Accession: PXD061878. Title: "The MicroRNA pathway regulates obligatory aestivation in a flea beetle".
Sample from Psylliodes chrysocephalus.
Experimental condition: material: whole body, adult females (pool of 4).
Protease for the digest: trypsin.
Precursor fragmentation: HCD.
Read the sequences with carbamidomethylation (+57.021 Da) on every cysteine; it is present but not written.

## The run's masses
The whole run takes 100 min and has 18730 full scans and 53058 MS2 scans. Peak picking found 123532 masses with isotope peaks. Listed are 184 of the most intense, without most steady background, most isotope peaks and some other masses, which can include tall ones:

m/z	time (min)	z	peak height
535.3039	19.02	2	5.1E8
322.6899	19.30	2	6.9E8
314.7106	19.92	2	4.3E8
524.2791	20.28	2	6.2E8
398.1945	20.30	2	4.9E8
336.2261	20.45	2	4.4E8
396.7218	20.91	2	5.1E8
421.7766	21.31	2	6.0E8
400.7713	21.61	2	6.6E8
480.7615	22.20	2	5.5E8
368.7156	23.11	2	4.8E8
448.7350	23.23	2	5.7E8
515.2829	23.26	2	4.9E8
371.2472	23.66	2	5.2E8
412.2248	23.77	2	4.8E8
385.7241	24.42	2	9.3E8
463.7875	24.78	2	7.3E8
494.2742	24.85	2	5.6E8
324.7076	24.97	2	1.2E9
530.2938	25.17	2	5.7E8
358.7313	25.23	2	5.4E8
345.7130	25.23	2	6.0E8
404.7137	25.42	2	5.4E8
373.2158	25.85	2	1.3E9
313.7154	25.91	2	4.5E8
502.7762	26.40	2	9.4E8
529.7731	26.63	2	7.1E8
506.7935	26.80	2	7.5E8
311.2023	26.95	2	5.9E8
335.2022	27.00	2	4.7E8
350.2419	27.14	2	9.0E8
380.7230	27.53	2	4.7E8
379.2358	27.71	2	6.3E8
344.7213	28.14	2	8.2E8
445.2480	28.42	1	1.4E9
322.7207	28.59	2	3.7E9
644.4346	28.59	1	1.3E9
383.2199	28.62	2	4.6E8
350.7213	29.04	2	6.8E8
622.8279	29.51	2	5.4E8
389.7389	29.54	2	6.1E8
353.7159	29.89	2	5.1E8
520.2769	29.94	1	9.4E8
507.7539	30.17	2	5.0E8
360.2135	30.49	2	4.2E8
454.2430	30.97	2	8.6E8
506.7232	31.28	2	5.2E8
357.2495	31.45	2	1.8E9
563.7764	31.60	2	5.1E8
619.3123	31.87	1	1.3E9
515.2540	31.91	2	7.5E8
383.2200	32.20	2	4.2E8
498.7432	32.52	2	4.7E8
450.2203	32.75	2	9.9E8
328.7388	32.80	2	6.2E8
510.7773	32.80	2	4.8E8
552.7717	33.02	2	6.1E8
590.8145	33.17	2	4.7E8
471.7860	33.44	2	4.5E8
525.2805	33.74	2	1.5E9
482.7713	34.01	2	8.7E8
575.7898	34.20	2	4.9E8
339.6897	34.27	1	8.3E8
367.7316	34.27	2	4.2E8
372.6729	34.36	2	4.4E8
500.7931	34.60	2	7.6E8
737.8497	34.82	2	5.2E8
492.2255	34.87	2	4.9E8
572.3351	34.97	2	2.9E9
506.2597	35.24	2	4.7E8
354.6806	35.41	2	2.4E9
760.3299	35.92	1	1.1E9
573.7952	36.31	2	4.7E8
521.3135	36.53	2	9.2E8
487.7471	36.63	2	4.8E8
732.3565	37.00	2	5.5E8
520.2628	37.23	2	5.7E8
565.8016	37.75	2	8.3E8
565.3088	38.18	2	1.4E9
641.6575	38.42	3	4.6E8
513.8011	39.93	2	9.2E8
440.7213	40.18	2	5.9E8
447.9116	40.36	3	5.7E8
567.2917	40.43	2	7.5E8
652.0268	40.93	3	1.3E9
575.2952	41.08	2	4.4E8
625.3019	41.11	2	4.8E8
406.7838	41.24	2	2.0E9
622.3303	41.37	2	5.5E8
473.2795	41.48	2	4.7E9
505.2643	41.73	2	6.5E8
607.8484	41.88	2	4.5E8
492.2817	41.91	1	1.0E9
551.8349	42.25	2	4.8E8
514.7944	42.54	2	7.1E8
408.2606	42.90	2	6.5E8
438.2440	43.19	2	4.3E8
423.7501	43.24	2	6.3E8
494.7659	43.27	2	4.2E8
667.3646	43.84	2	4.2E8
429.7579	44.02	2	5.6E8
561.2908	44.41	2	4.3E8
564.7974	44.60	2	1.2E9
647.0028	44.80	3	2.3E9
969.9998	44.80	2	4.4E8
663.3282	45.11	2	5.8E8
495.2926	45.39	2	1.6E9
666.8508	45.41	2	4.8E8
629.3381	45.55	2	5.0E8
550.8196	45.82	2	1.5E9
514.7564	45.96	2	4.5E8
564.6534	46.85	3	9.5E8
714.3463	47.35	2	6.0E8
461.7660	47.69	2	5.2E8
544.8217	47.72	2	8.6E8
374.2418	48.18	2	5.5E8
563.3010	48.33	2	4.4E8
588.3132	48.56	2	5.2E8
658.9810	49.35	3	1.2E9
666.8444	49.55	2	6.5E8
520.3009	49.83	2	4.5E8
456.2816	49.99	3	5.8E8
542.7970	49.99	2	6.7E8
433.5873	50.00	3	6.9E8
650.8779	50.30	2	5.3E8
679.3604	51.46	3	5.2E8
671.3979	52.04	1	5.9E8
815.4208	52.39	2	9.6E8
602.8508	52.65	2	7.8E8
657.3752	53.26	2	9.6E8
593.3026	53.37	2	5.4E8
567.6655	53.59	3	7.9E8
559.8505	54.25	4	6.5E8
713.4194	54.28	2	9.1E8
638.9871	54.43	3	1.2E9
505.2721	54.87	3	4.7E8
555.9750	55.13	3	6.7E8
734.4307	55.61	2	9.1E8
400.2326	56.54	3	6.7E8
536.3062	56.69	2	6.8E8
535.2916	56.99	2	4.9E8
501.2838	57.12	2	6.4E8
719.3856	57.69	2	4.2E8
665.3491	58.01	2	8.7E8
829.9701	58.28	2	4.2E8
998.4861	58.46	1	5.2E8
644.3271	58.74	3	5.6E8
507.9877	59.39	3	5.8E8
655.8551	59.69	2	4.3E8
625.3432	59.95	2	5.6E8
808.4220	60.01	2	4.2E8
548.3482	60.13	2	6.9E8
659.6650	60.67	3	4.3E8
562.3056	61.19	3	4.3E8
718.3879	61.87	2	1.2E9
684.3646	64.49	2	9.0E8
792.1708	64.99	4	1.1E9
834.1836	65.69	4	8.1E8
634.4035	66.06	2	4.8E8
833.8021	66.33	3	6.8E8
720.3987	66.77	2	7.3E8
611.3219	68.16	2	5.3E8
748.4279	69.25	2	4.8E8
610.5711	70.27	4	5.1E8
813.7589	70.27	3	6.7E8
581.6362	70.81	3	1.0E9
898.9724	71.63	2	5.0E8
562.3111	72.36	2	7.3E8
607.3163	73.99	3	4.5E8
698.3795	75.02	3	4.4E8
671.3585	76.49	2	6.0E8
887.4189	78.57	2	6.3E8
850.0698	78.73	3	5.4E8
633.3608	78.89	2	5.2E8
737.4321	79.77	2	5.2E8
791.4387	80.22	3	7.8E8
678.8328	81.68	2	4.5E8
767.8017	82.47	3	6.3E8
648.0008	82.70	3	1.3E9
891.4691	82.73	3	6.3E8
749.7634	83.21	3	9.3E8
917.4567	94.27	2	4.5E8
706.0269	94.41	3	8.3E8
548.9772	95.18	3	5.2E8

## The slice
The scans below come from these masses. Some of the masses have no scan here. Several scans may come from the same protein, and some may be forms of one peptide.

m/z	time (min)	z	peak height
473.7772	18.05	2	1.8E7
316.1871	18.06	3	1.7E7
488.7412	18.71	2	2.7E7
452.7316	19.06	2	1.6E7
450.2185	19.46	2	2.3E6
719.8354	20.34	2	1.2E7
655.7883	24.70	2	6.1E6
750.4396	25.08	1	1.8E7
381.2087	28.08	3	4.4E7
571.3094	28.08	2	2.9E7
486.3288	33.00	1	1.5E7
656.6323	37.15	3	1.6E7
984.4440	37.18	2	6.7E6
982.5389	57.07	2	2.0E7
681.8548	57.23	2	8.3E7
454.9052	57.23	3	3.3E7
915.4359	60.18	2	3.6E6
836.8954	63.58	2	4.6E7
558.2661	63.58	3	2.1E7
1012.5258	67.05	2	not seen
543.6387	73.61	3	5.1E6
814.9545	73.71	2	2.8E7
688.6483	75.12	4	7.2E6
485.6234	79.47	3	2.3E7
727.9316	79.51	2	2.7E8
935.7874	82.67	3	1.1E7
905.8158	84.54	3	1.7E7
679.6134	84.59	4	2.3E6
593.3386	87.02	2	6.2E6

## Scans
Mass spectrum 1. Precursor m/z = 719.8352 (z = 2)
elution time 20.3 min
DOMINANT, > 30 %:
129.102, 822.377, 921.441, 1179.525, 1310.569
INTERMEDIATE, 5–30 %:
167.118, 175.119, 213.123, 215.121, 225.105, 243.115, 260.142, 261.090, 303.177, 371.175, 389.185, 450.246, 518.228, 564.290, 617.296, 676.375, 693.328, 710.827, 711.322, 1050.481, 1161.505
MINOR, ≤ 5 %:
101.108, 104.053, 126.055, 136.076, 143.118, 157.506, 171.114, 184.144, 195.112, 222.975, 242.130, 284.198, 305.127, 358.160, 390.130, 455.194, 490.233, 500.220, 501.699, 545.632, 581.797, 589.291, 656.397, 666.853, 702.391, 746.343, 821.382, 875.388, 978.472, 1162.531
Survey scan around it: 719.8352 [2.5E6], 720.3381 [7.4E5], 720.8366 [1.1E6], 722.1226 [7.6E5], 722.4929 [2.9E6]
Fragment ions:
175.119 y1 +R
303.177 y2 +Q
450.246 y3 +F
564.290 y4 +N
693.328 y5 +E
822.377 y6 +E
921.441 y7 +V
1050.481 y8 +E
1179.525 y9 +E
1310.569 y10 +M
260.142 b2 +KM
389.185 b3 +E
518.228 b4 +E
617.296 b5 +V
746.343 b6 +E
875.388 b7 +E
1161.505 y9-18
242.130 b2-18
243.115 b2-17
371.175 b3-18
500.220 b4-18
101.108 a1
490.233 a4
710.827 prec-18^2
711.322 prec-17^2
261.090 ME internal
358.160 EEV internal
390.130 MEE internal
104.053 M immonium
Best match: KMEEVEENFQR
Estimated probability: 0.99
Protein: Pyruvate carboxylase (PSYICH_LOCUS11609, A0A9P0CYZ9)

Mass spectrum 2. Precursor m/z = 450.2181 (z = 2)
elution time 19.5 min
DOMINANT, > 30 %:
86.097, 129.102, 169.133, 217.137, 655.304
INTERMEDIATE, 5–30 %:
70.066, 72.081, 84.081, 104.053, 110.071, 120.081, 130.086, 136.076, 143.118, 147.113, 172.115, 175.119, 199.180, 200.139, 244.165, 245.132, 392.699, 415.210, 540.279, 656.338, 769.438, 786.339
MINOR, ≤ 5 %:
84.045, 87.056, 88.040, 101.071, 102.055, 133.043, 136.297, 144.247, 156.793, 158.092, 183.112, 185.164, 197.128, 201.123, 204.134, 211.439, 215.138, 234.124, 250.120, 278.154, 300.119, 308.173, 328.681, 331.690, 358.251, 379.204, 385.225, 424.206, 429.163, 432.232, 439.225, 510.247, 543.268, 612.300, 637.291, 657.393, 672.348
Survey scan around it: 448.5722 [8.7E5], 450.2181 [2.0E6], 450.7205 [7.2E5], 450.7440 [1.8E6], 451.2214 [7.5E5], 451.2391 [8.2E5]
Fragment ions:
175.119 y1 +R
439.225 y3 +TY
540.279 y4 +T
655.304 y5 +D
786.339 y6 +M
245.132 b2 +LM
158.092 y1-17
637.291 y5-18
217.137 a2
86.097 L/I immonium
88.040 D immonium
104.053 M immonium
136.076 Y immonium
Best match: LMDTTYR
Estimated probability: 0.98
Protein: Pyruvate carboxylase (PSYICH_LOCUS11609, A0A9P0CYZ9)

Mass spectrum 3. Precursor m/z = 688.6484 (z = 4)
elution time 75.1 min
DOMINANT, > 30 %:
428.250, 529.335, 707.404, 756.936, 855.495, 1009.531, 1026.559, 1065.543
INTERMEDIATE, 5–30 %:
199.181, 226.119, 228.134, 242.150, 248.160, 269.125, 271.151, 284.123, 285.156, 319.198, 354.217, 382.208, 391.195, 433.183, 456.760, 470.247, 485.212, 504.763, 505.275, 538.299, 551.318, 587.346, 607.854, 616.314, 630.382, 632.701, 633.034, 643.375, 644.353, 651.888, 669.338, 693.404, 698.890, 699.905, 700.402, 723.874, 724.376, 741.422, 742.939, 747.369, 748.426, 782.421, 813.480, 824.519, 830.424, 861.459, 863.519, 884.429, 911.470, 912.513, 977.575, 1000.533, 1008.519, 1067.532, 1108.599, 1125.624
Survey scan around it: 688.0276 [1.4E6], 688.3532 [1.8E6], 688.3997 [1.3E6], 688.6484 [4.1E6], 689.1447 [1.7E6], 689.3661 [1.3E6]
Fragment ions:
248.160 y2 +TK
319.198 y3 +A
529.335 y5 +PL
630.382 y6 +T
855.495 y8 +PQ
428.250 y8^2
912.513 y9 +G
456.760 y9^2
1026.559 y10 +N
1125.624 y11 +V
271.151 b2 +NR
470.247 b4 +AQ
824.519 b7 +KLL
551.318 b9^2 +NY
607.854 b10^2 +L
643.375 b11^2 +A
707.404 b12^2 +Q
756.936 b13^2 +V
813.480 b14^2 +L
632.701 b17^3 +VNG
741.422 b20^3 +PQT
1009.531 y10-17
505.275 y10-17^2
1108.599 y11-17
698.890 b12-17^2
748.426 b13-17^2
226.119 PQ internal
228.134 LN internal
269.125 NGP internal
391.195 LNY internal
633.034 b17^3+i
Best match: NRAQKLLNYLAQVLVNGPQTPLATK at M+1
Estimated probability: 0.99
Protein: Pyruvate carboxylase (PSYICH_LOCUS11609, A0A9P0CYZ9)

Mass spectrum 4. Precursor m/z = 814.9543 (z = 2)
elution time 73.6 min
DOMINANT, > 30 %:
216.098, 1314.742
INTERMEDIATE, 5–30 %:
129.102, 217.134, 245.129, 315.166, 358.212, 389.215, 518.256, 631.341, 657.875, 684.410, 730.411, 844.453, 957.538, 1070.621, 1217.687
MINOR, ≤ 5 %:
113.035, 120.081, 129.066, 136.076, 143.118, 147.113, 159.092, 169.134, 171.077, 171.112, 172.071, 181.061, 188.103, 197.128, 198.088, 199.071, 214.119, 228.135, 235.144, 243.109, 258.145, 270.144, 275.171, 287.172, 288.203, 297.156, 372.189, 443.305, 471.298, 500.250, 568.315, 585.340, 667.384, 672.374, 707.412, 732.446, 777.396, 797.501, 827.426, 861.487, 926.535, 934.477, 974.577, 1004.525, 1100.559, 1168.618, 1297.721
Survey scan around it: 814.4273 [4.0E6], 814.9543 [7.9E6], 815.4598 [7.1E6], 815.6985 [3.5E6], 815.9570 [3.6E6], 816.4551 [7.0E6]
Fragment ions:
147.113 y1 +K
275.171 y2 +Q
389.215 y3 +N
518.256 y4 +E
631.341 y5 +L
730.411 y6 +V
844.453 y7 +N
957.538 y8 +L
1070.621 y9 +L
1217.687 y10 +F
1314.742 y11 +P
657.875 y11^2
707.412 y12^2 +V
216.098 b2 +TN
315.166 b3 +V
672.374 b6 +PFL
129.102 y1-18
258.145 y2-17
372.189 y3-17
500.250 y4-18
827.426 y7-17
1297.721 y11-17
198.088 b2-18
199.071 b2-17
297.156 b3-18
188.103 a2
287.172 a3
169.134 VP-28 internal
197.128 VP internal
214.119 NV internal
217.134 PF-28 internal
228.135 LN internal
243.109 NQ internal
245.129 PF internal
358.212 PFL internal
471.298 PFLL internal
585.340 PFLLN internal
684.410 PFLLNV internal
120.081 F immonium
Best match: TNVPFLLNVLENQK
Estimated probability: 0.99
Protein: Pyruvate carboxylase (PSYICH_LOCUS11609, A0A9P0CYZ9)

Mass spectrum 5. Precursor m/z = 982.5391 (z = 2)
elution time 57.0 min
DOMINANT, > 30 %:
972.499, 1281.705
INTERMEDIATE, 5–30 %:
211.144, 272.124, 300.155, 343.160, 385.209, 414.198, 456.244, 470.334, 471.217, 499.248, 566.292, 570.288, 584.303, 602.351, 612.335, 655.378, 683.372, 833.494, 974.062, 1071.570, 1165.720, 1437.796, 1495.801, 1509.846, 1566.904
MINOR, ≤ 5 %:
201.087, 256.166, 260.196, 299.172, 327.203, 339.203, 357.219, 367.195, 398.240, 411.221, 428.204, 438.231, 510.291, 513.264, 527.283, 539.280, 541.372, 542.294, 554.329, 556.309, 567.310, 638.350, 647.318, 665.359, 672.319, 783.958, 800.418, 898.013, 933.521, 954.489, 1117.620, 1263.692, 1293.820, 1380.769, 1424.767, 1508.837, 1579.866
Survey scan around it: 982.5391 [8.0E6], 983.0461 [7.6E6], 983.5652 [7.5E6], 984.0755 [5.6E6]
Fragment ions:
602.351 y6
972.499 y10
1071.570 y11 +V
1281.705 y13 +PI
1380.769 y14 +V
1437.796 y15 +G
1508.837 y16 +A
1579.866 y17 +A
201.087 b2 +EA
272.124 b3 +A
385.209 b4 +I
456.244 b5 +A
527.283 b6 +A
584.303 b7 +G
683.372 b8 +V
800.418 y8-18
954.489 y10-18
1263.692 y13-18
367.195 b4-18
438.231 b5-18
566.292 b7-18
665.359 b8-18
556.309 a7
655.378 a8
211.144 PI internal
256.166 AAI internal
299.172 AAGV internal
327.203 AAIA internal
1509.846 y16+i
Best match: EAAIAAGVPIVPGTDGPVTTK
Estimated probability: 0.99
Protein: Pyruvate carboxylase (PSYICH_LOCUS11609, A0A9P0CYZ9)

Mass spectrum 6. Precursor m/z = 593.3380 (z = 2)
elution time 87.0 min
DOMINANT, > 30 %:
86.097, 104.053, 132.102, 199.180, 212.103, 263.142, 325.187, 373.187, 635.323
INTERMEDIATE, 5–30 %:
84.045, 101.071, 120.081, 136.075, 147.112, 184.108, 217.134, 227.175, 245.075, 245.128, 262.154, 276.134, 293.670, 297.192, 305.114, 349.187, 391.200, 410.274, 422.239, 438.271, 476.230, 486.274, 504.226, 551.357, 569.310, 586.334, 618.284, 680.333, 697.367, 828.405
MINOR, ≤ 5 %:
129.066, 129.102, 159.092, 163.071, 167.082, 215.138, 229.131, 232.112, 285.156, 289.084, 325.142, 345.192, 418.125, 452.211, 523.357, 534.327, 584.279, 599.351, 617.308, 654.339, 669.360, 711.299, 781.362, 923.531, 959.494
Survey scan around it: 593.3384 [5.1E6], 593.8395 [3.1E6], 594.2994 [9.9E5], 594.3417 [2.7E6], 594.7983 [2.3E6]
Fragment ions:
132.102 y1 +L
263.142 y2 +M
391.200 y3 +Q
635.323 y5 +PF
959.494 y8 +PNI
227.175 b2 +LI
438.271 b4 +PN
551.357 b5 +I
923.531 b8 +PFQ
373.187 y3-18
534.327 b5-17
199.180 a2
410.274 a4
523.357 a5
184.108 PN-28 internal
212.103 PN internal
217.134 PF-28 internal
245.128 PF internal
276.134 FQ internal
325.187 IPN internal
422.239 PNIP internal
486.274 IPFQ internal
504.226 PFQM internal
569.310 PNIPF internal
697.367 PNIPFQ internal
84.045 Q-17 immonium
86.097 L/I immonium
101.071 Q immonium
104.053 M immonium
120.081 F immonium
Best match: LIPNIPFQML
Estimated probability: 0.99
Protein: Pyruvate carboxylase (PSYICH_LOCUS11609, A0A9P0CYZ9)

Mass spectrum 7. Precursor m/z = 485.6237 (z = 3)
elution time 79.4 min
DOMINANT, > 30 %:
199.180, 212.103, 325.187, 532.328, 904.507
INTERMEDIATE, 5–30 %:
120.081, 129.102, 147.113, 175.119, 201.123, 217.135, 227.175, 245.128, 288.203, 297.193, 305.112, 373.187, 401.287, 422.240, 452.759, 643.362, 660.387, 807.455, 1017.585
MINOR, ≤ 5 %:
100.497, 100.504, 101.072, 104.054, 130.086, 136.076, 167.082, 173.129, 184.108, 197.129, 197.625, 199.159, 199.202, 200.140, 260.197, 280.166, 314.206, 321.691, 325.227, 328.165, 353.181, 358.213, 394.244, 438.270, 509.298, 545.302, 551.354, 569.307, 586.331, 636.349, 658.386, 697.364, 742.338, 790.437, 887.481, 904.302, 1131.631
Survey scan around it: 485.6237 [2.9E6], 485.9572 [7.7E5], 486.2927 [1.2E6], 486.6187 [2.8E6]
Relative to scan 6, the neutral mass is about 269.19 Da heavier. Recurring here: that scan's b2, b4 and b5. Moved by the same mass: scan 6's y1 to 401.287 (y3 here), y2 to 532.328 (y4 here), y3 to 660.387 (y5 here), y5 to 904.507 (y7 here).
Fragment ions:
175.119 y1 +R
288.203 y2 +L
401.287 y3 +L
532.328 y4 +M
660.387 y5 +Q
807.455 y6 +F
904.507 y7 +P
452.759 y7^2
1017.585 y8 +I
509.298 y8^2
1131.631 y9 +N
227.175 b2 +LI
438.270 b4 +PN
551.354 b5 +I
643.362 y5-17
887.481 y7-17
199.180 a2
184.108 PN-28 internal
212.103 PN internal
217.135 PF-28 internal
245.128 PF internal
325.187 IPN internal
358.213 IPF internal
373.187 PFQ internal
422.240 PNIP internal
569.307 PNIPF internal
697.364 PNIPFQ internal
101.072 Q immonium
104.054 M immonium
120.081 F immonium
Best match: LIPNIPFQMLLR
Estimated probability: 0.99
Protein: Pyruvate carboxylase (PSYICH_LOCUS11609, A0A9P0CYZ9)

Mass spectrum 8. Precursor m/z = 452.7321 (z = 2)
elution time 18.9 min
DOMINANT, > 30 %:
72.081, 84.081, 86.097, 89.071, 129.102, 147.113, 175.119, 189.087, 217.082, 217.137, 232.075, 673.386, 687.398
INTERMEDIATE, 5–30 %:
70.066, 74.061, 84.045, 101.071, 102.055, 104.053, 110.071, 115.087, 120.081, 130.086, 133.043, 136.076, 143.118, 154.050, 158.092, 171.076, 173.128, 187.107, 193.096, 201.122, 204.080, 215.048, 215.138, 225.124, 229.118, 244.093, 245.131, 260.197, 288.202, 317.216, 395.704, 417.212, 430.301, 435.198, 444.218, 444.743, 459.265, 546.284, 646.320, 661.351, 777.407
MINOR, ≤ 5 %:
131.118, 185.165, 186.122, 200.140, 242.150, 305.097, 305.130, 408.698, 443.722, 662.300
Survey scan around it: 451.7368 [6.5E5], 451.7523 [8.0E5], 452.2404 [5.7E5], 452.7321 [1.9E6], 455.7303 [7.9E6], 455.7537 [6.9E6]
Fragment ions:
147.113 y1 +K
260.197 y2 +I
317.216 y3 +G
430.301 y4 +L
673.386 y6 +NE
417.212 y7^2 +C
232.075 b2 +AC
129.102 y1-18
130.086 y1-17
408.698 y7-17^2
204.080 a2
443.722 prec-18^2
444.218 prec-17^2
84.045 E-18 immonium
84.081 K-17 immonium
86.097 L/I immonium
102.055 E immonium
133.043 C(cam) immonium
Best match: ACNELGIK
Estimated probability: 0.99
Protein: Pyruvate carboxylase (PSYICH_LOCUS11609, A0A9P0CYZ9)

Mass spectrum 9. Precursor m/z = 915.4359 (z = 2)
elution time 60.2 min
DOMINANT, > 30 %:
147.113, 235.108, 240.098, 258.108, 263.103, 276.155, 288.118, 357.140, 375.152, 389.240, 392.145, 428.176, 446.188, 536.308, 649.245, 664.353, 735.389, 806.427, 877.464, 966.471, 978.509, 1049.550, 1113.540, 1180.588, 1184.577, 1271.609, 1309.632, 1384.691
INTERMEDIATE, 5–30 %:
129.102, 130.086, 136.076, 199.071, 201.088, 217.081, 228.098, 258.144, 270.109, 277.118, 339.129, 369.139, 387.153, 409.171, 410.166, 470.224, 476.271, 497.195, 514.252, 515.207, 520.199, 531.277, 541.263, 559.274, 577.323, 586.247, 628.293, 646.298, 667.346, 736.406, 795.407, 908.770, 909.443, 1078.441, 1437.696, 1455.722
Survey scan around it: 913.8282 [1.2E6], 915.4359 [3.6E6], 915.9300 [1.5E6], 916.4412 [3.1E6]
Fragment ions:
147.113 y1 +K
276.155 y2 +E
389.240 y3 +I
536.308 y4 +F
667.346 y5 +M
795.407 y7 +GA
909.443 y8 +N
966.471 y9 +G
1113.540 y10 +F
1184.577 y11 +A
1271.609 y12 +S
1384.691 y13 +L
1455.722 y14 +A
375.152 b4
446.188 b5 +A
559.274 b6 +L
646.298 b7 +S
129.102 y1-18
130.086 y1-17
258.144 y2-18
228.098 b3-18
357.140 b4-18
428.176 b5-18
541.263 b6-18
628.293 b7-18
531.277 a6
270.109 SEA-18 internal
288.118 SEA internal
Best match: ASSEALSAFGNGAMFIEK
Estimated probability: 0.90
Protein: Pyruvate carboxylase (PSYICH_LOCUS11609, A0A9P0CYZ9)

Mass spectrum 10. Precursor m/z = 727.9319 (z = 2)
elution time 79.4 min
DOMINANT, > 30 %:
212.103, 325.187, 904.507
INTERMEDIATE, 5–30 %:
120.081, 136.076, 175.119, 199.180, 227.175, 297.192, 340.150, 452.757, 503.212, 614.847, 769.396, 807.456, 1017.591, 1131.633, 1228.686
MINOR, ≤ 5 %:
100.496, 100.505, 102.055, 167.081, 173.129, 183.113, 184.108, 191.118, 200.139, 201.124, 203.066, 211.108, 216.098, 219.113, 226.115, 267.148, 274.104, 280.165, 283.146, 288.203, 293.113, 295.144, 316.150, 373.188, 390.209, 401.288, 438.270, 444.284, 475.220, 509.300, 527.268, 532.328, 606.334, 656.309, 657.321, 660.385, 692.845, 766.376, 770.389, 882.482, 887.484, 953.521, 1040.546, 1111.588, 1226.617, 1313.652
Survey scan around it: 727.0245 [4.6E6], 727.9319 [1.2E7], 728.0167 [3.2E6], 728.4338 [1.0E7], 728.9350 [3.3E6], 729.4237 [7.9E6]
Same neutral mass as scan 7, in a different charge state and at about the same time. The peaks in common include scan 7's y4, y5, y6, y7, y7^2, y8, y8^2 and y9.
Fragment ions:
175.119 y1 +R
288.203 y2 +L
401.288 y3 +L
532.328 y4 +M
660.385 y5 +Q
807.456 y6 +F
904.507 y7 +P
452.757 y7^2
1017.591 y8 +I
509.300 y8^2
1131.633 y9 +N
1228.686 y10 +P
614.847 y10^2
227.175 b2 +LI
438.270 b4 +PN
887.484 y7-17
606.334 y10-17^2
199.180 a2
184.108 PN-28 internal
212.103 PN internal
325.187 IPN internal
373.188 PFQ internal
120.081 F immonium
Best match: LIPNIPFQMLLR
Estimated probability: 0.99
Protein: Pyruvate carboxylase (PSYICH_LOCUS11609, A0A9P0CYZ9)

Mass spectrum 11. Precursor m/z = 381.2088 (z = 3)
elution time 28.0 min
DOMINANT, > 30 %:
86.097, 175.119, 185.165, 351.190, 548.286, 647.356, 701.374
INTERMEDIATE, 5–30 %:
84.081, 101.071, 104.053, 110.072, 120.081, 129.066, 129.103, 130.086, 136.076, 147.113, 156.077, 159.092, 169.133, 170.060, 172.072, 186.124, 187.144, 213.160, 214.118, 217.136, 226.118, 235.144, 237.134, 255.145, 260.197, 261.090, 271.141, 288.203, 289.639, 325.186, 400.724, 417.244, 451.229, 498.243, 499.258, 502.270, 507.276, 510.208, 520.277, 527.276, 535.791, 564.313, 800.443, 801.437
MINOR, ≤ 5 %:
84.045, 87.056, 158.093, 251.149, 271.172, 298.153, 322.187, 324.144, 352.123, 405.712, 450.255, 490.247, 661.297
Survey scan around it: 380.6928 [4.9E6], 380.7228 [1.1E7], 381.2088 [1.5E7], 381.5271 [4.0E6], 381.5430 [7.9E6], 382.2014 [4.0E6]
Fragment ions:
175.119 y1 +R
451.229 y3 +FE
226.118 y3^2
564.313 y4 +L
701.374 y5 +H
351.190 y5^2
800.443 y6 +V
400.724 y6^2
450.255 y7^2 +V
507.276 y8^2 +N
535.791 y9^2 +G
129.066 b2 +AG
158.093 y1-17
527.276 y9-17^2
101.071 a2
172.072 GN internal
186.124 NV-28 internal
214.118 NV internal
237.134 VH internal
251.149 HL internal
271.141 GNV internal
84.045 E-18 immonium
86.097 L/I immonium
87.056 N immonium
110.072 H immonium
120.081 F immonium
Best match: AGNVVHLFER
Estimated probability: 0.99
Protein: Pyruvate carboxylase (PSYICH_LOCUS11609, A0A9P0CYZ9)

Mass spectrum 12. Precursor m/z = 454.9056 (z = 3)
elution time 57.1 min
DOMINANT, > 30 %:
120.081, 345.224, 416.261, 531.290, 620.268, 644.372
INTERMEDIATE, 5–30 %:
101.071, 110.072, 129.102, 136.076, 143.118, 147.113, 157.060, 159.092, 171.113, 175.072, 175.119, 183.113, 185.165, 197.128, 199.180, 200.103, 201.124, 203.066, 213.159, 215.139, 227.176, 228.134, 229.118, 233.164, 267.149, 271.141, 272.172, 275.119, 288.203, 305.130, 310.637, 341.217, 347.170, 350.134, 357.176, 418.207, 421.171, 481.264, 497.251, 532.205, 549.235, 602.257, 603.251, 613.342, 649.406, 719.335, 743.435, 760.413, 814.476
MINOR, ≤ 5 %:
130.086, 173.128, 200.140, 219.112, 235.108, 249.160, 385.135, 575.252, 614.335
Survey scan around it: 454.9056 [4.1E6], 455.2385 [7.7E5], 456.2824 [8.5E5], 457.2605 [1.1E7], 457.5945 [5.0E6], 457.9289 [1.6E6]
Fragment ions:
175.119 y1 +R
288.203 y2 +I
345.224 y3 +G
416.261 y4 +A
531.290 y5 +D
644.372 y6 +I
743.435 y7 +V
814.476 y8 +A
203.066 b2 +SD
350.134 b3 +F
421.171 b4 +A
549.235 b5 +Q
620.268 b6 +A
719.335 b7 +V
532.205 b5-17
602.257 b6-18
175.072 a2
143.118 AV-28 internal
171.113 AV internal
185.165 VI-28 internal
200.103 AQ internal
201.124 ID-28 internal
213.159 VI internal
219.112 FA internal
229.118 ID internal
271.141 AQA internal
347.170 FAQ internal
357.176 IDAG internal
418.207 FAQA internal
101.071 Q immonium
120.081 F immonium
Best match: SDFAQAVIDAGIR
Estimated probability: 0.99
Protein: Pyruvate carboxylase (PSYICH_LOCUS11609, A0A9P0CYZ9)

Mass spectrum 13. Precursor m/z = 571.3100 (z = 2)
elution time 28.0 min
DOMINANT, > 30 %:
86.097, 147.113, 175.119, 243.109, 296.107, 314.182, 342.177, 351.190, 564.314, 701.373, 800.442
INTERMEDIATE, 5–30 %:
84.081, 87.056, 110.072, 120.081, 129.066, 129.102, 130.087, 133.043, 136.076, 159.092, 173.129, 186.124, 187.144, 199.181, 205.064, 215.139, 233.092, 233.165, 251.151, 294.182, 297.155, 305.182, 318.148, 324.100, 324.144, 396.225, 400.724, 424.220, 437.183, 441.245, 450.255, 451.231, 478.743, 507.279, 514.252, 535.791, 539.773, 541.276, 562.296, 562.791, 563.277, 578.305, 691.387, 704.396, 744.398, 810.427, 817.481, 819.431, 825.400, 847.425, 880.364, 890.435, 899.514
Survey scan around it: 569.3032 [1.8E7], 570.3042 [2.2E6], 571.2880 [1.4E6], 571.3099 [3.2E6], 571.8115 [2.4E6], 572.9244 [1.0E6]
Same neutral mass as scan 11, in a different charge state and at about the same time. The peaks in common include scan 11's y4, y5, y5^2, y6, y6^2, y7^2, y8^2 and y9^2.
Fragment ions:
175.119 y1 +R
451.231 y3 +FE
564.314 y4 +L
701.373 y5 +H
351.190 y5^2
800.442 y6 +V
400.724 y6^2
899.514 y7 +V
450.255 y7^2
507.279 y8^2 +N
535.791 y9^2 +G
129.066 b2 +AG
243.109 b3 +N
342.177 b4 +V
441.245 b5 +V
578.305 b6 +H
691.387 b7 +L
424.220 b5-17
314.182 a4
562.791 prec-17^2
251.151 HL internal
86.097 L/I immonium
87.056 N immonium
110.072 H immonium
120.081 F immonium
Best match: AGNVVHLFER
Estimated probability: 0.99
Protein: Pyruvate carboxylase (PSYICH_LOCUS11609, A0A9P0CYZ9)

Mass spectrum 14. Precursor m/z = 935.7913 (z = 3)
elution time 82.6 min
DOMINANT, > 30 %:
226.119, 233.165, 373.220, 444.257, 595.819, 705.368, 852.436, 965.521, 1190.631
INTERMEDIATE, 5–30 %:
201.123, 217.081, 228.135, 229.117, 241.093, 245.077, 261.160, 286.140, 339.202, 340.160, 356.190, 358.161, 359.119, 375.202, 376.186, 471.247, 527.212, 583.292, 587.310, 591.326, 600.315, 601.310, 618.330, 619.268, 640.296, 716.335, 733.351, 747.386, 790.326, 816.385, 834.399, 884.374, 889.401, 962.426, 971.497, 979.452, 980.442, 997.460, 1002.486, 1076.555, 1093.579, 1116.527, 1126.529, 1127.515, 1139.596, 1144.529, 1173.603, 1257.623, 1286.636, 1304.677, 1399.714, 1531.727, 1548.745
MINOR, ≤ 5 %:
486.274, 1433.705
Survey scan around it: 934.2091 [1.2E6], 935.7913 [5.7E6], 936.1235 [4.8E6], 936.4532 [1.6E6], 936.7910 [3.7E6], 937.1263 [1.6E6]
Fragment ions:
373.220 y3 +PTR
444.257 y4 +A
591.326 y5 +F
705.368 y6 +N
852.436 y7 +F
965.521 y8 +L
1093.579 y9 +Q
1190.631 y10 +P
595.819 y10^2
1304.677 y11 +N
1433.705 y12 +E
1548.745 y13 +D
261.160 b2 +FL
375.202 b3 +N
618.330 b6 +GSV
733.351 b7 +D
834.399 b8 +T
997.460 b9 +Y
1144.529 b10 +F
1257.623 b11 +I
356.190 y3-17
1076.555 y9-17
1173.603 y10-17
587.310 y10-17^2
1531.727 y13-17
600.315 b6-18
816.385 b8-18
979.452 b9-18
980.442 b9-17
1126.529 b10-18
233.165 a2
201.123 ID-28 internal
217.081 DT internal
226.119 PQ internal
228.135 LN internal
229.117 ID internal
245.077 DE internal
339.202 PQL internal
340.160 NPQ internal
358.161 IDE internal
359.119 DEN internal
376.186 FID internal
486.274 PQLF internal
527.212 DTYF internal
747.386 PQLFNF internal
Best match: FLNGSVDTYFIDENPQLFNFAPTR
Estimated probability: 0.99
Protein: Pyruvate carboxylase (PSYICH_LOCUS11609, A0A9P0CYZ9)

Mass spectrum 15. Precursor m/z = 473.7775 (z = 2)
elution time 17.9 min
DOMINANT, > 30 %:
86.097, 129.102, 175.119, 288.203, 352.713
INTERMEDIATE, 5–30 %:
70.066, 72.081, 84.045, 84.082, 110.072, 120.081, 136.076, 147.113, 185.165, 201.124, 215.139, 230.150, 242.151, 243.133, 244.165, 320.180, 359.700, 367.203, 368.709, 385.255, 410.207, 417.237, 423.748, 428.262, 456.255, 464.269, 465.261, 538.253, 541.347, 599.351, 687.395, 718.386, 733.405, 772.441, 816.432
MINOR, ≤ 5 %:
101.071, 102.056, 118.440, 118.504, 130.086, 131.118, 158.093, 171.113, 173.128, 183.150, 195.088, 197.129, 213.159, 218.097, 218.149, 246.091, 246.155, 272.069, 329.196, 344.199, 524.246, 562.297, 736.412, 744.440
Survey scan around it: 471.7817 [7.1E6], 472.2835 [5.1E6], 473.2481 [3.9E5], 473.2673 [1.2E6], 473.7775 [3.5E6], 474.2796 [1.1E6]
Fragment ions:
175.119 y1 +R
288.203 y2 +I
385.255 y3 +P
352.713 y5^2 +YR
417.237 y6^2 +E
243.133 b2 +IE
562.297 b4 +YR
772.441 b6 +PI
158.093 y1-17
687.395 y5-17
344.199 y5-17^2
816.432 y6-17
215.139 a2
744.440 a6
465.261 prec-17^2
70.066 P immonium
84.045 E-18 immonium
86.097 L/I immonium
102.056 E immonium
136.076 Y immonium
Best match: IEYRPIR
Estimated probability: 0.95
Protein: Pyruvate carboxylase (PSYICH_LOCUS11609, A0A9P0CYZ9)

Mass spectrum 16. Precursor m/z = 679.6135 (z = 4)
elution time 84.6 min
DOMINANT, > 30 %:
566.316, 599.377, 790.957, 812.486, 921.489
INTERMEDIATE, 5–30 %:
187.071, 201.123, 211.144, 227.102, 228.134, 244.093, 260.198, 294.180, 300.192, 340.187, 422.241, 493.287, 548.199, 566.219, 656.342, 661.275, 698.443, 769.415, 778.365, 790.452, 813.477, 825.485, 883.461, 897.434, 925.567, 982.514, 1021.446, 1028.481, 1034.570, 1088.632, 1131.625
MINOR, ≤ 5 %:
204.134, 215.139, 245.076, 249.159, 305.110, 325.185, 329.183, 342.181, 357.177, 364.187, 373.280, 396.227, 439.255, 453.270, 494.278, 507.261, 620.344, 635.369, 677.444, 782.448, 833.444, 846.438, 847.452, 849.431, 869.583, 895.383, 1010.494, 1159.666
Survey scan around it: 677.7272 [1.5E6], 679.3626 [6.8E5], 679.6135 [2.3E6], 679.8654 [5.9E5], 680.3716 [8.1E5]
Fragment ions:
260.198 y2 +IK
373.280 y3 +I
599.377 y5 +PE
300.192 y5^2
698.443 y6 +V
812.486 y7 +N
925.567 y8 +L
1088.632 y9 +Y
1159.666 y10 +A
790.957 y14^2
187.071 b2 +AD
566.219 b5 +ESY
778.365 b7 +LV
1021.446 b10 +GEG
635.369 y11-18^2
782.448 y14-17^2
548.199 b5-18
661.275 b6-18
244.093 GEG internal
294.180 PPV internal
325.185 PVQ internal
340.187 PEI internal
357.177 GEGL internal
364.187 SYL internal
396.227 PVQA internal
422.241 PPVQ internal
439.255 VPEI internal
453.270 PEII internal
656.342 PPVQAY internal
Best match: ADESYLVGEGLPPVQAYLNVPEIIK at M+1
Estimated probability: 0.99
Protein: Pyruvate carboxylase (PSYICH_LOCUS11609, A0A9P0CYZ9)

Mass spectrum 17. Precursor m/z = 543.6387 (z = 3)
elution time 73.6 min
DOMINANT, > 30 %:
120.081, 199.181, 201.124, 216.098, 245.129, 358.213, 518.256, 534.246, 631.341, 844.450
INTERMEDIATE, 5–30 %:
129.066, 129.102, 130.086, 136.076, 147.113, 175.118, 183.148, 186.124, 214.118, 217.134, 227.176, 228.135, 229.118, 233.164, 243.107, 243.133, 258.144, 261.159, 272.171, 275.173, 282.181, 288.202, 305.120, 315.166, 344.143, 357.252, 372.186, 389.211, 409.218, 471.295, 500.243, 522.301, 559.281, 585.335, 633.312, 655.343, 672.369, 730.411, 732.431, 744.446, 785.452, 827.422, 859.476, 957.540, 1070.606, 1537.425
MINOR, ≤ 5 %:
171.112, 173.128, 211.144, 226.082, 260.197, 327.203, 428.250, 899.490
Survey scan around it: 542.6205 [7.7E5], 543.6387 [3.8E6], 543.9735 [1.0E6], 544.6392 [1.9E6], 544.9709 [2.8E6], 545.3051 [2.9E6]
The same neutral mass as scan 4, in a different charge state and at about the same time. Shared peaks include scan 4's y2, y3, y4, y5, y6, y7, y8 and y9.
Fragment ions:
147.113 y1 +K
275.173 y2 +Q
389.211 y3 +N
518.256 y4 +E
631.341 y5 +L
730.411 y6 +V
844.450 y7 +N
957.540 y8 +L
1070.606 y9 +L
216.098 b2 +TN
315.166 b3 +V
559.281 b5 +PF
672.369 b6 +L
785.452 b7 +L
899.490 b8 +N
129.102 y1-18
130.086 y1-17
258.144 y2-17
372.186 y3-17
500.243 y4-18
827.422 y7-17
655.343 b6-17
186.124 NV-28 internal
199.181 LL-28 internal
214.118 NV internal
217.134 PF-28 internal
227.176 LL internal
228.135 LN internal
233.164 FL-28 internal
243.107 NQ internal
243.133 LE internal
245.129 PF internal
261.159 FL internal
327.203 LNV internal
358.213 PFL internal
471.295 PFLL internal
585.335 PFLLN internal
120.081 F immonium
Best match: TNVPFLLNVLENQK
Estimated probability: 0.99
Protein: Pyruvate carboxylase (PSYICH_LOCUS11609, A0A9P0CYZ9)

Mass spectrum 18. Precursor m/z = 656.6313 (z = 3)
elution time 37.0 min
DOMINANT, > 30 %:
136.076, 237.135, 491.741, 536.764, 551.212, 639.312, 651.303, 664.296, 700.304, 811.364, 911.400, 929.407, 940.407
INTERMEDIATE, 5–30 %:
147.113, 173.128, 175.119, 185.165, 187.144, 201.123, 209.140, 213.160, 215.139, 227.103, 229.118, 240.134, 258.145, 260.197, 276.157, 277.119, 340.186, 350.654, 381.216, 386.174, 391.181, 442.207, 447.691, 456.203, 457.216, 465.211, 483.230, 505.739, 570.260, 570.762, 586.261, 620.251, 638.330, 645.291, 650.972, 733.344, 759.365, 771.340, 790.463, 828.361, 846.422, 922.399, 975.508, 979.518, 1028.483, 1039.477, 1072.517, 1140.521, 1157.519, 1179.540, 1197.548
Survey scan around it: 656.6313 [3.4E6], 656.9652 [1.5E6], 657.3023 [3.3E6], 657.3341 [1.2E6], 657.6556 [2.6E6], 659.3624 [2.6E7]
Fragment ions:
147.113 y1 +K
276.157 y2 +E
391.181 y3 +D
551.212 y4 +C
664.296 y5 +L
811.364 y6 +F
940.407 y7 +E
1039.477 y8 +V
1140.521 y9 +T
570.762 y9^2
1197.548 y10 +G
237.135 b2 +HV
457.216 b4 +GY
586.261 b5 +E
700.304 b6 +N
350.654 b6^2
771.340 b7 +A
386.174 b7^2
828.361 b8 +G
929.407 b9 +T
465.211 b9^2
1028.483 b10 +V
1157.519 b11 +E
911.400 b16^2
258.145 y2-18
922.399 y7-18
1179.540 y10-18
456.203 b9-18^2
505.739 b10-18^2
570.260 b11-18^2
209.140 a2
173.128 TV-28 internal
201.123 TV internal
229.118 VE internal
277.119 EF internal
136.076 Y immonium
Best match: HVGYENAGTVEFLCDEK
Estimated probability: 0.99
Protein: Pyruvate carboxylase (PSYICH_LOCUS11609, A0A9P0CYZ9)
Looks chimeric with: GALPEIIGNNCR, 2+, precursor 657.34. Ions: y1 175.119, y6 733.344, y7 846.422, b10 979.518, y9 1072.517

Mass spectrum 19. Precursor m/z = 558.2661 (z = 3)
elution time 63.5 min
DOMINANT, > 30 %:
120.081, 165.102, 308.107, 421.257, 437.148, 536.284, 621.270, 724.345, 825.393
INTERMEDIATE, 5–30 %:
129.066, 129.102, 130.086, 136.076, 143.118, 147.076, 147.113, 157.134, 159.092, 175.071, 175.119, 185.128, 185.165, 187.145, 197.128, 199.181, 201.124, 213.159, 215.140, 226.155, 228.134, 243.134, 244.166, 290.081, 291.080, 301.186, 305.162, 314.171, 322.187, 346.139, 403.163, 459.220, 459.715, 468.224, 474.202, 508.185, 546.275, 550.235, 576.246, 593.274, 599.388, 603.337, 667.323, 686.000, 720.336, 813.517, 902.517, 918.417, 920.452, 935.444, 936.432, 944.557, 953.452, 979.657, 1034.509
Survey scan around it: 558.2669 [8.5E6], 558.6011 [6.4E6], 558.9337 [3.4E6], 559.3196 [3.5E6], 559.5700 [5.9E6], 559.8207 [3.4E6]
Fragment ions:
175.119 y1 +R
322.187 y2 +F
421.257 y3 +V
536.284 y4 +D
667.323 y5 +M
724.345 y6 +G
825.393 y7 +T
953.452 y8 +Q
308.107 b2 +FC
437.148 b3 +E
550.235 b4 +L
621.270 b5 +A
720.336 b6 +V
305.162 y2-17
935.444 y8-18
936.432 y8-17
468.224 y8-18^2
1034.509 y9-18
593.274 a5
157.134 LA-28 internal
185.128 LA internal
215.140 EL-28 internal
228.134 VQ internal
243.134 EL internal
290.081 CE internal
314.171 ELA internal
403.163 CEL internal
474.202 CELA internal
120.081 F immonium
Best match: FCELAVQTGMDVFR
Estimated probability: 0.99
Protein: Pyruvate carboxylase (PSYICH_LOCUS11609, A0A9P0CYZ9)

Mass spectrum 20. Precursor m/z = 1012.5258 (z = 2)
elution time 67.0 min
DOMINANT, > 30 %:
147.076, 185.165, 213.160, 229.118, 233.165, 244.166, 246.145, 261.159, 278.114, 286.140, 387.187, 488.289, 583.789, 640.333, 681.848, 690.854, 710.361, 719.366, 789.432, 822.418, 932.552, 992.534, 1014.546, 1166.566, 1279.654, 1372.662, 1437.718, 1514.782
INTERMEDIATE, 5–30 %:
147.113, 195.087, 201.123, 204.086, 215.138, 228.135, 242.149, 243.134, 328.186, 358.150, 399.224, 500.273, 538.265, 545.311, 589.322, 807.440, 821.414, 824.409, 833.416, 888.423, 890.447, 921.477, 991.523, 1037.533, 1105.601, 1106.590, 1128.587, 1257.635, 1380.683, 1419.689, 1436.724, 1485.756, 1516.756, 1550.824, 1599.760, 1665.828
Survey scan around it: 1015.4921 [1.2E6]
Fragment ions:
147.076 y1 +Q
246.145 y2 +V
242.149 b2 +LQ
807.440 b7
1037.533 b9 +TE
1166.566 b10 +E
583.789 b10^2
1279.654 b11 +I
640.333 b11^2
1380.683 b12 +T
690.854 b12^2
1437.718 b13 +G
719.366 b13^2
1550.824 b14 +I
1665.828 b15 +D
833.416 b15^2
228.135 y2-18
229.118 y2-17
789.432 b7-18
681.848 b12-18^2
1419.689 b13-18
710.361 b13-18^2
824.409 b15-18^2
286.140 GID internal
328.186 DLV internal
387.187 TGID internal
399.224 GIDL internal
Best match: LQVEHTVTEEITGIDLVQ
Estimated probability: 0.99
Protein: Pyruvate carboxylase (PSYICH_LOCUS11609, A0A9P0CYZ9)

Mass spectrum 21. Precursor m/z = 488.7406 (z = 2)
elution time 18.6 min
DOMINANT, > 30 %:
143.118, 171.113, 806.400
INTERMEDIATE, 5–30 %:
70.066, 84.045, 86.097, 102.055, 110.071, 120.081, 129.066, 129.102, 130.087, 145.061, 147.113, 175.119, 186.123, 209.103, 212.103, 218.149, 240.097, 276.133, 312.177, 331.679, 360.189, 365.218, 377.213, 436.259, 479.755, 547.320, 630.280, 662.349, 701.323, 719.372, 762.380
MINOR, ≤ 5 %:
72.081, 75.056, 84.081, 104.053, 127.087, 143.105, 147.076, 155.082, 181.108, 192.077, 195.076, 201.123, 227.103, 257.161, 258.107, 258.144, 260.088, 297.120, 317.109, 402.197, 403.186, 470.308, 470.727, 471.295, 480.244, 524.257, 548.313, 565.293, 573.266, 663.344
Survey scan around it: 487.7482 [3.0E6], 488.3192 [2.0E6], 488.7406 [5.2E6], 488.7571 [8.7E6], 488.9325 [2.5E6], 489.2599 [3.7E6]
Fragment ions:
147.113 y1 +K
218.149 y2 +A
365.218 y3 +F
436.259 y4 +A
565.293 y5 +E
662.349 y6 +P
331.679 y6^2
719.372 y7 +G
360.189 y7^2
258.107 b2 +EQ
129.102 y1-18
130.087 y1-17
201.123 y2-17
240.097 b2-18
297.120 b3-18
102.055 a1
70.066 P immonium
84.045 E-18 immonium
84.081 K-17 immonium
120.081 F immonium
Best match: EQGPEAFAK
Estimated probability: 0.99
Protein: Pyruvate carboxylase (PSYICH_LOCUS11609, A0A9P0CYZ9)

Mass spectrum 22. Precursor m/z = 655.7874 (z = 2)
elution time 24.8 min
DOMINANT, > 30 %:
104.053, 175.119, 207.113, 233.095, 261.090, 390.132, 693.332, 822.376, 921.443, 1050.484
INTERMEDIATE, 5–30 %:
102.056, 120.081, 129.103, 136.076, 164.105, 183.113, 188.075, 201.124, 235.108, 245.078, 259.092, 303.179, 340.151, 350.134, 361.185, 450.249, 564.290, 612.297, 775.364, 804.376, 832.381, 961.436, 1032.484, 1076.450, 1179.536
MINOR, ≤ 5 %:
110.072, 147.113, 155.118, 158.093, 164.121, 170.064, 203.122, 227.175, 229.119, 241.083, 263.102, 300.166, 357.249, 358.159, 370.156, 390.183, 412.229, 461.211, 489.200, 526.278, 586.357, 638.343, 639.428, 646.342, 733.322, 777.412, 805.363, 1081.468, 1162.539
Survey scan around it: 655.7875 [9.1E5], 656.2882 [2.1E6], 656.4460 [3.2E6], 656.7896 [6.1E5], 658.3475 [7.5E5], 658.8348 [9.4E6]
Relative to scan 1, this peptide measures about 128.10 Da lighter. Recurring here: that scan's y2, y3, y4, y5, y6, y7, y8 and y9. Shifted by that mass: scan 1's b3 to 261.090 (b2 here), b4 to 390.132 (b3 here), b5 to 489.200 (b4 here).
Fragment ions:
175.119 y1 +R
303.179 y2 +Q
450.249 y3 +F
564.290 y4 +N
693.332 y5 +E
822.376 y6 +E
921.443 y7 +V
1050.484 y8 +E
1179.536 y9 +E
261.090 b2 +ME
390.132 b3 +E
489.200 b4 +V
158.093 y1-17
1032.484 y8-18
233.095 a2
201.124 EV-28 internal
229.119 EV internal
241.083 EE-18 internal
259.092 EE internal
340.151 EEV-18 internal
358.159 EEV internal
102.056 E immonium
104.053 M immonium
120.081 F immonium
Best match: MEEVEENFQR
Estimated probability: 0.99
Protein: Pyruvate carboxylase (PSYICH_LOCUS11609, A0A9P0CYZ9)

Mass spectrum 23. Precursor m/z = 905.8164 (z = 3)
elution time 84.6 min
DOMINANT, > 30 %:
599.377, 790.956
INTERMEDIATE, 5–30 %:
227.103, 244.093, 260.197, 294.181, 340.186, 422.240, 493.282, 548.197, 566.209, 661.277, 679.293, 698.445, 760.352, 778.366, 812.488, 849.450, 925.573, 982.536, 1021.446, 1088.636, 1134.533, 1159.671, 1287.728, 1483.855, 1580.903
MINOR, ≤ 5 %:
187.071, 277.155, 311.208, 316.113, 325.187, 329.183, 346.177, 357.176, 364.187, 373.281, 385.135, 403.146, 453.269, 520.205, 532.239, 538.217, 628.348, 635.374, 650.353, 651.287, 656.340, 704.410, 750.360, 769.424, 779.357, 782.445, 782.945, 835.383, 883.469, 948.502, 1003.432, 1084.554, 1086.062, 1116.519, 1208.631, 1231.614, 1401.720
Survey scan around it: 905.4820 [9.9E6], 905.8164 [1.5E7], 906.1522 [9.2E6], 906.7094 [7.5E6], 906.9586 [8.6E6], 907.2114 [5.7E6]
Fragment ions:
260.197 y2 +IK
373.281 y3 +I
599.377 y5 +PE
698.445 y6 +V
812.488 y7 +N
925.573 y8 +L
1088.636 y9 +Y
1159.671 y10 +A
1287.728 y11 +Q
1483.855 y13 +PV
1580.903 y14 +P
790.956 y14^2
187.071 b2 +AD
316.113 b3 +E
403.146 b4 +S
566.209 b5 +Y
679.293 b6 +L
778.366 b7 +V
835.383 b8 +G
1021.446 b10 +EG
1134.533 b11 +L
782.445 y14-17^2
385.135 b4-18
548.197 b5-18
661.277 b6-18
760.352 b7-18
1003.432 b10-18
1116.519 b11-18
538.217 a5
227.103 PE internal
244.093 GEG internal
277.155 YL internal
294.181 PPV internal
325.187 PVQ internal
340.186 PEI internal
346.177 SYL-18 internal
357.176 GEGL internal
364.187 SYL internal
422.240 PPVQ internal
453.269 PEII internal
656.340 PPVQAY internal
782.945 y14-17^2+i
Best match: ADESYLVGEGLPPVQAYLNVPEIIK at M+1
Estimated probability: 0.99
Protein: Pyruvate carboxylase (PSYICH_LOCUS11609, A0A9P0CYZ9)

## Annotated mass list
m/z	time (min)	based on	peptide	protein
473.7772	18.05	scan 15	IEYRPIR	Pyruvate carboxylase (A0A9P0CYZ9)
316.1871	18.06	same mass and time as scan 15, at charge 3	IEYRPIR	Pyruvate carboxylase (A0A9P0CYZ9)
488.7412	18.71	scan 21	EQGPEAFAK	Pyruvate carboxylase (A0A9P0CYZ9)
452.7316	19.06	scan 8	ACNELGIK	Pyruvate carboxylase (A0A9P0CYZ9)
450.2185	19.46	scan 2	LMDTTYR	Pyruvate carboxylase (A0A9P0CYZ9)
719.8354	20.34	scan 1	KMEEVEENFQR	Pyruvate carboxylase (A0A9P0CYZ9)
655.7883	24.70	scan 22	MEEVEENFQR	Pyruvate carboxylase (A0A9P0CYZ9)
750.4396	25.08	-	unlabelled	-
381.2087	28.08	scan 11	AGNVVHLFER	Pyruvate carboxylase (A0A9P0CYZ9)
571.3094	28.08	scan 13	AGNVVHLFER	Pyruvate carboxylase (A0A9P0CYZ9)
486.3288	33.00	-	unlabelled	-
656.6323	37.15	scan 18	HVGYENAGTVEFLCDEK	Pyruvate carboxylase (A0A9P0CYZ9)
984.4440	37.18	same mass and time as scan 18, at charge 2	HVGYENAGTVEFLCDEK	Pyruvate carboxylase (A0A9P0CYZ9)
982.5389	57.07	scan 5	EAAIAAGVPIVPGTDGPVTTK	Pyruvate carboxylase (A0A9P0CYZ9)
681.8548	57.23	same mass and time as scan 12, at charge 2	SDFAQAVIDAGIR	Pyruvate carboxylase (A0A9P0CYZ9)
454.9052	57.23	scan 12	SDFAQAVIDAGIR	Pyruvate carboxylase (A0A9P0CYZ9)
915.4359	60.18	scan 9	ASSEALSAFGNGAMFIEK	Pyruvate carboxylase (A0A9P0CYZ9)
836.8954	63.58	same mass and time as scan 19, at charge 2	FCELAVQTGMDVFR	Pyruvate carboxylase (A0A9P0CYZ9)
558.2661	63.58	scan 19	FCELAVQTGMDVFR	Pyruvate carboxylase (A0A9P0CYZ9)
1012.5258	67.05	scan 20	LQVEHTVTEEITGIDLVQ	Pyruvate carboxylase (A0A9P0CYZ9)
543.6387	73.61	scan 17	TNVPFLLNVLENQK	Pyruvate carboxylase (A0A9P0CYZ9)
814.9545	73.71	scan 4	TNVPFLLNVLENQK	Pyruvate carboxylase (A0A9P0CYZ9)
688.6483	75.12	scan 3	NRAQKLLNYLAQVLVNGPQTPLATK at M+1	Pyruvate carboxylase (A0A9P0CYZ9)
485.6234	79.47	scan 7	LIPNIPFQMLLR	Pyruvate carboxylase (A0A9P0CYZ9)
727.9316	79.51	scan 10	LIPNIPFQMLLR	Pyruvate carboxylase (A0A9P0CYZ9)
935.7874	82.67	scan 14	FLNGSVDTYFIDENPQLFNFAPTR	Pyruvate carboxylase (A0A9P0CYZ9)
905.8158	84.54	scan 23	ADESYLVGEGLPPVQAYLNVPEIIK at M+1	Pyruvate carboxylase (A0A9P0CYZ9)
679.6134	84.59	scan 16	ADESYLVGEGLPPVQAYLNVPEIIK at M+1	Pyruvate carboxylase (A0A9P0CYZ9)
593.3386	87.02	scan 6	LIPNIPFQML	Pyruvate carboxylase (A0A9P0CYZ9)

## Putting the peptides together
- Scans 1, 2, 3, 4, 5, 6, 7, 8, 9, 10, 11, 12, 13, 14, 15, 16, 17, 18, 19, 20, 21, 22 and 23: 19 peptides of Pyruvate carboxylase (PSYICH_LOCUS11609, A0A9P0CYZ9). These scans cover residues 26-32, 49-56, 74-98, 119-131, 151-171, 203-231, 248-257, 295-311, 323-340, 451-513, 553-561, 571-577, 639-650 and 668-681 of its 1184 residues.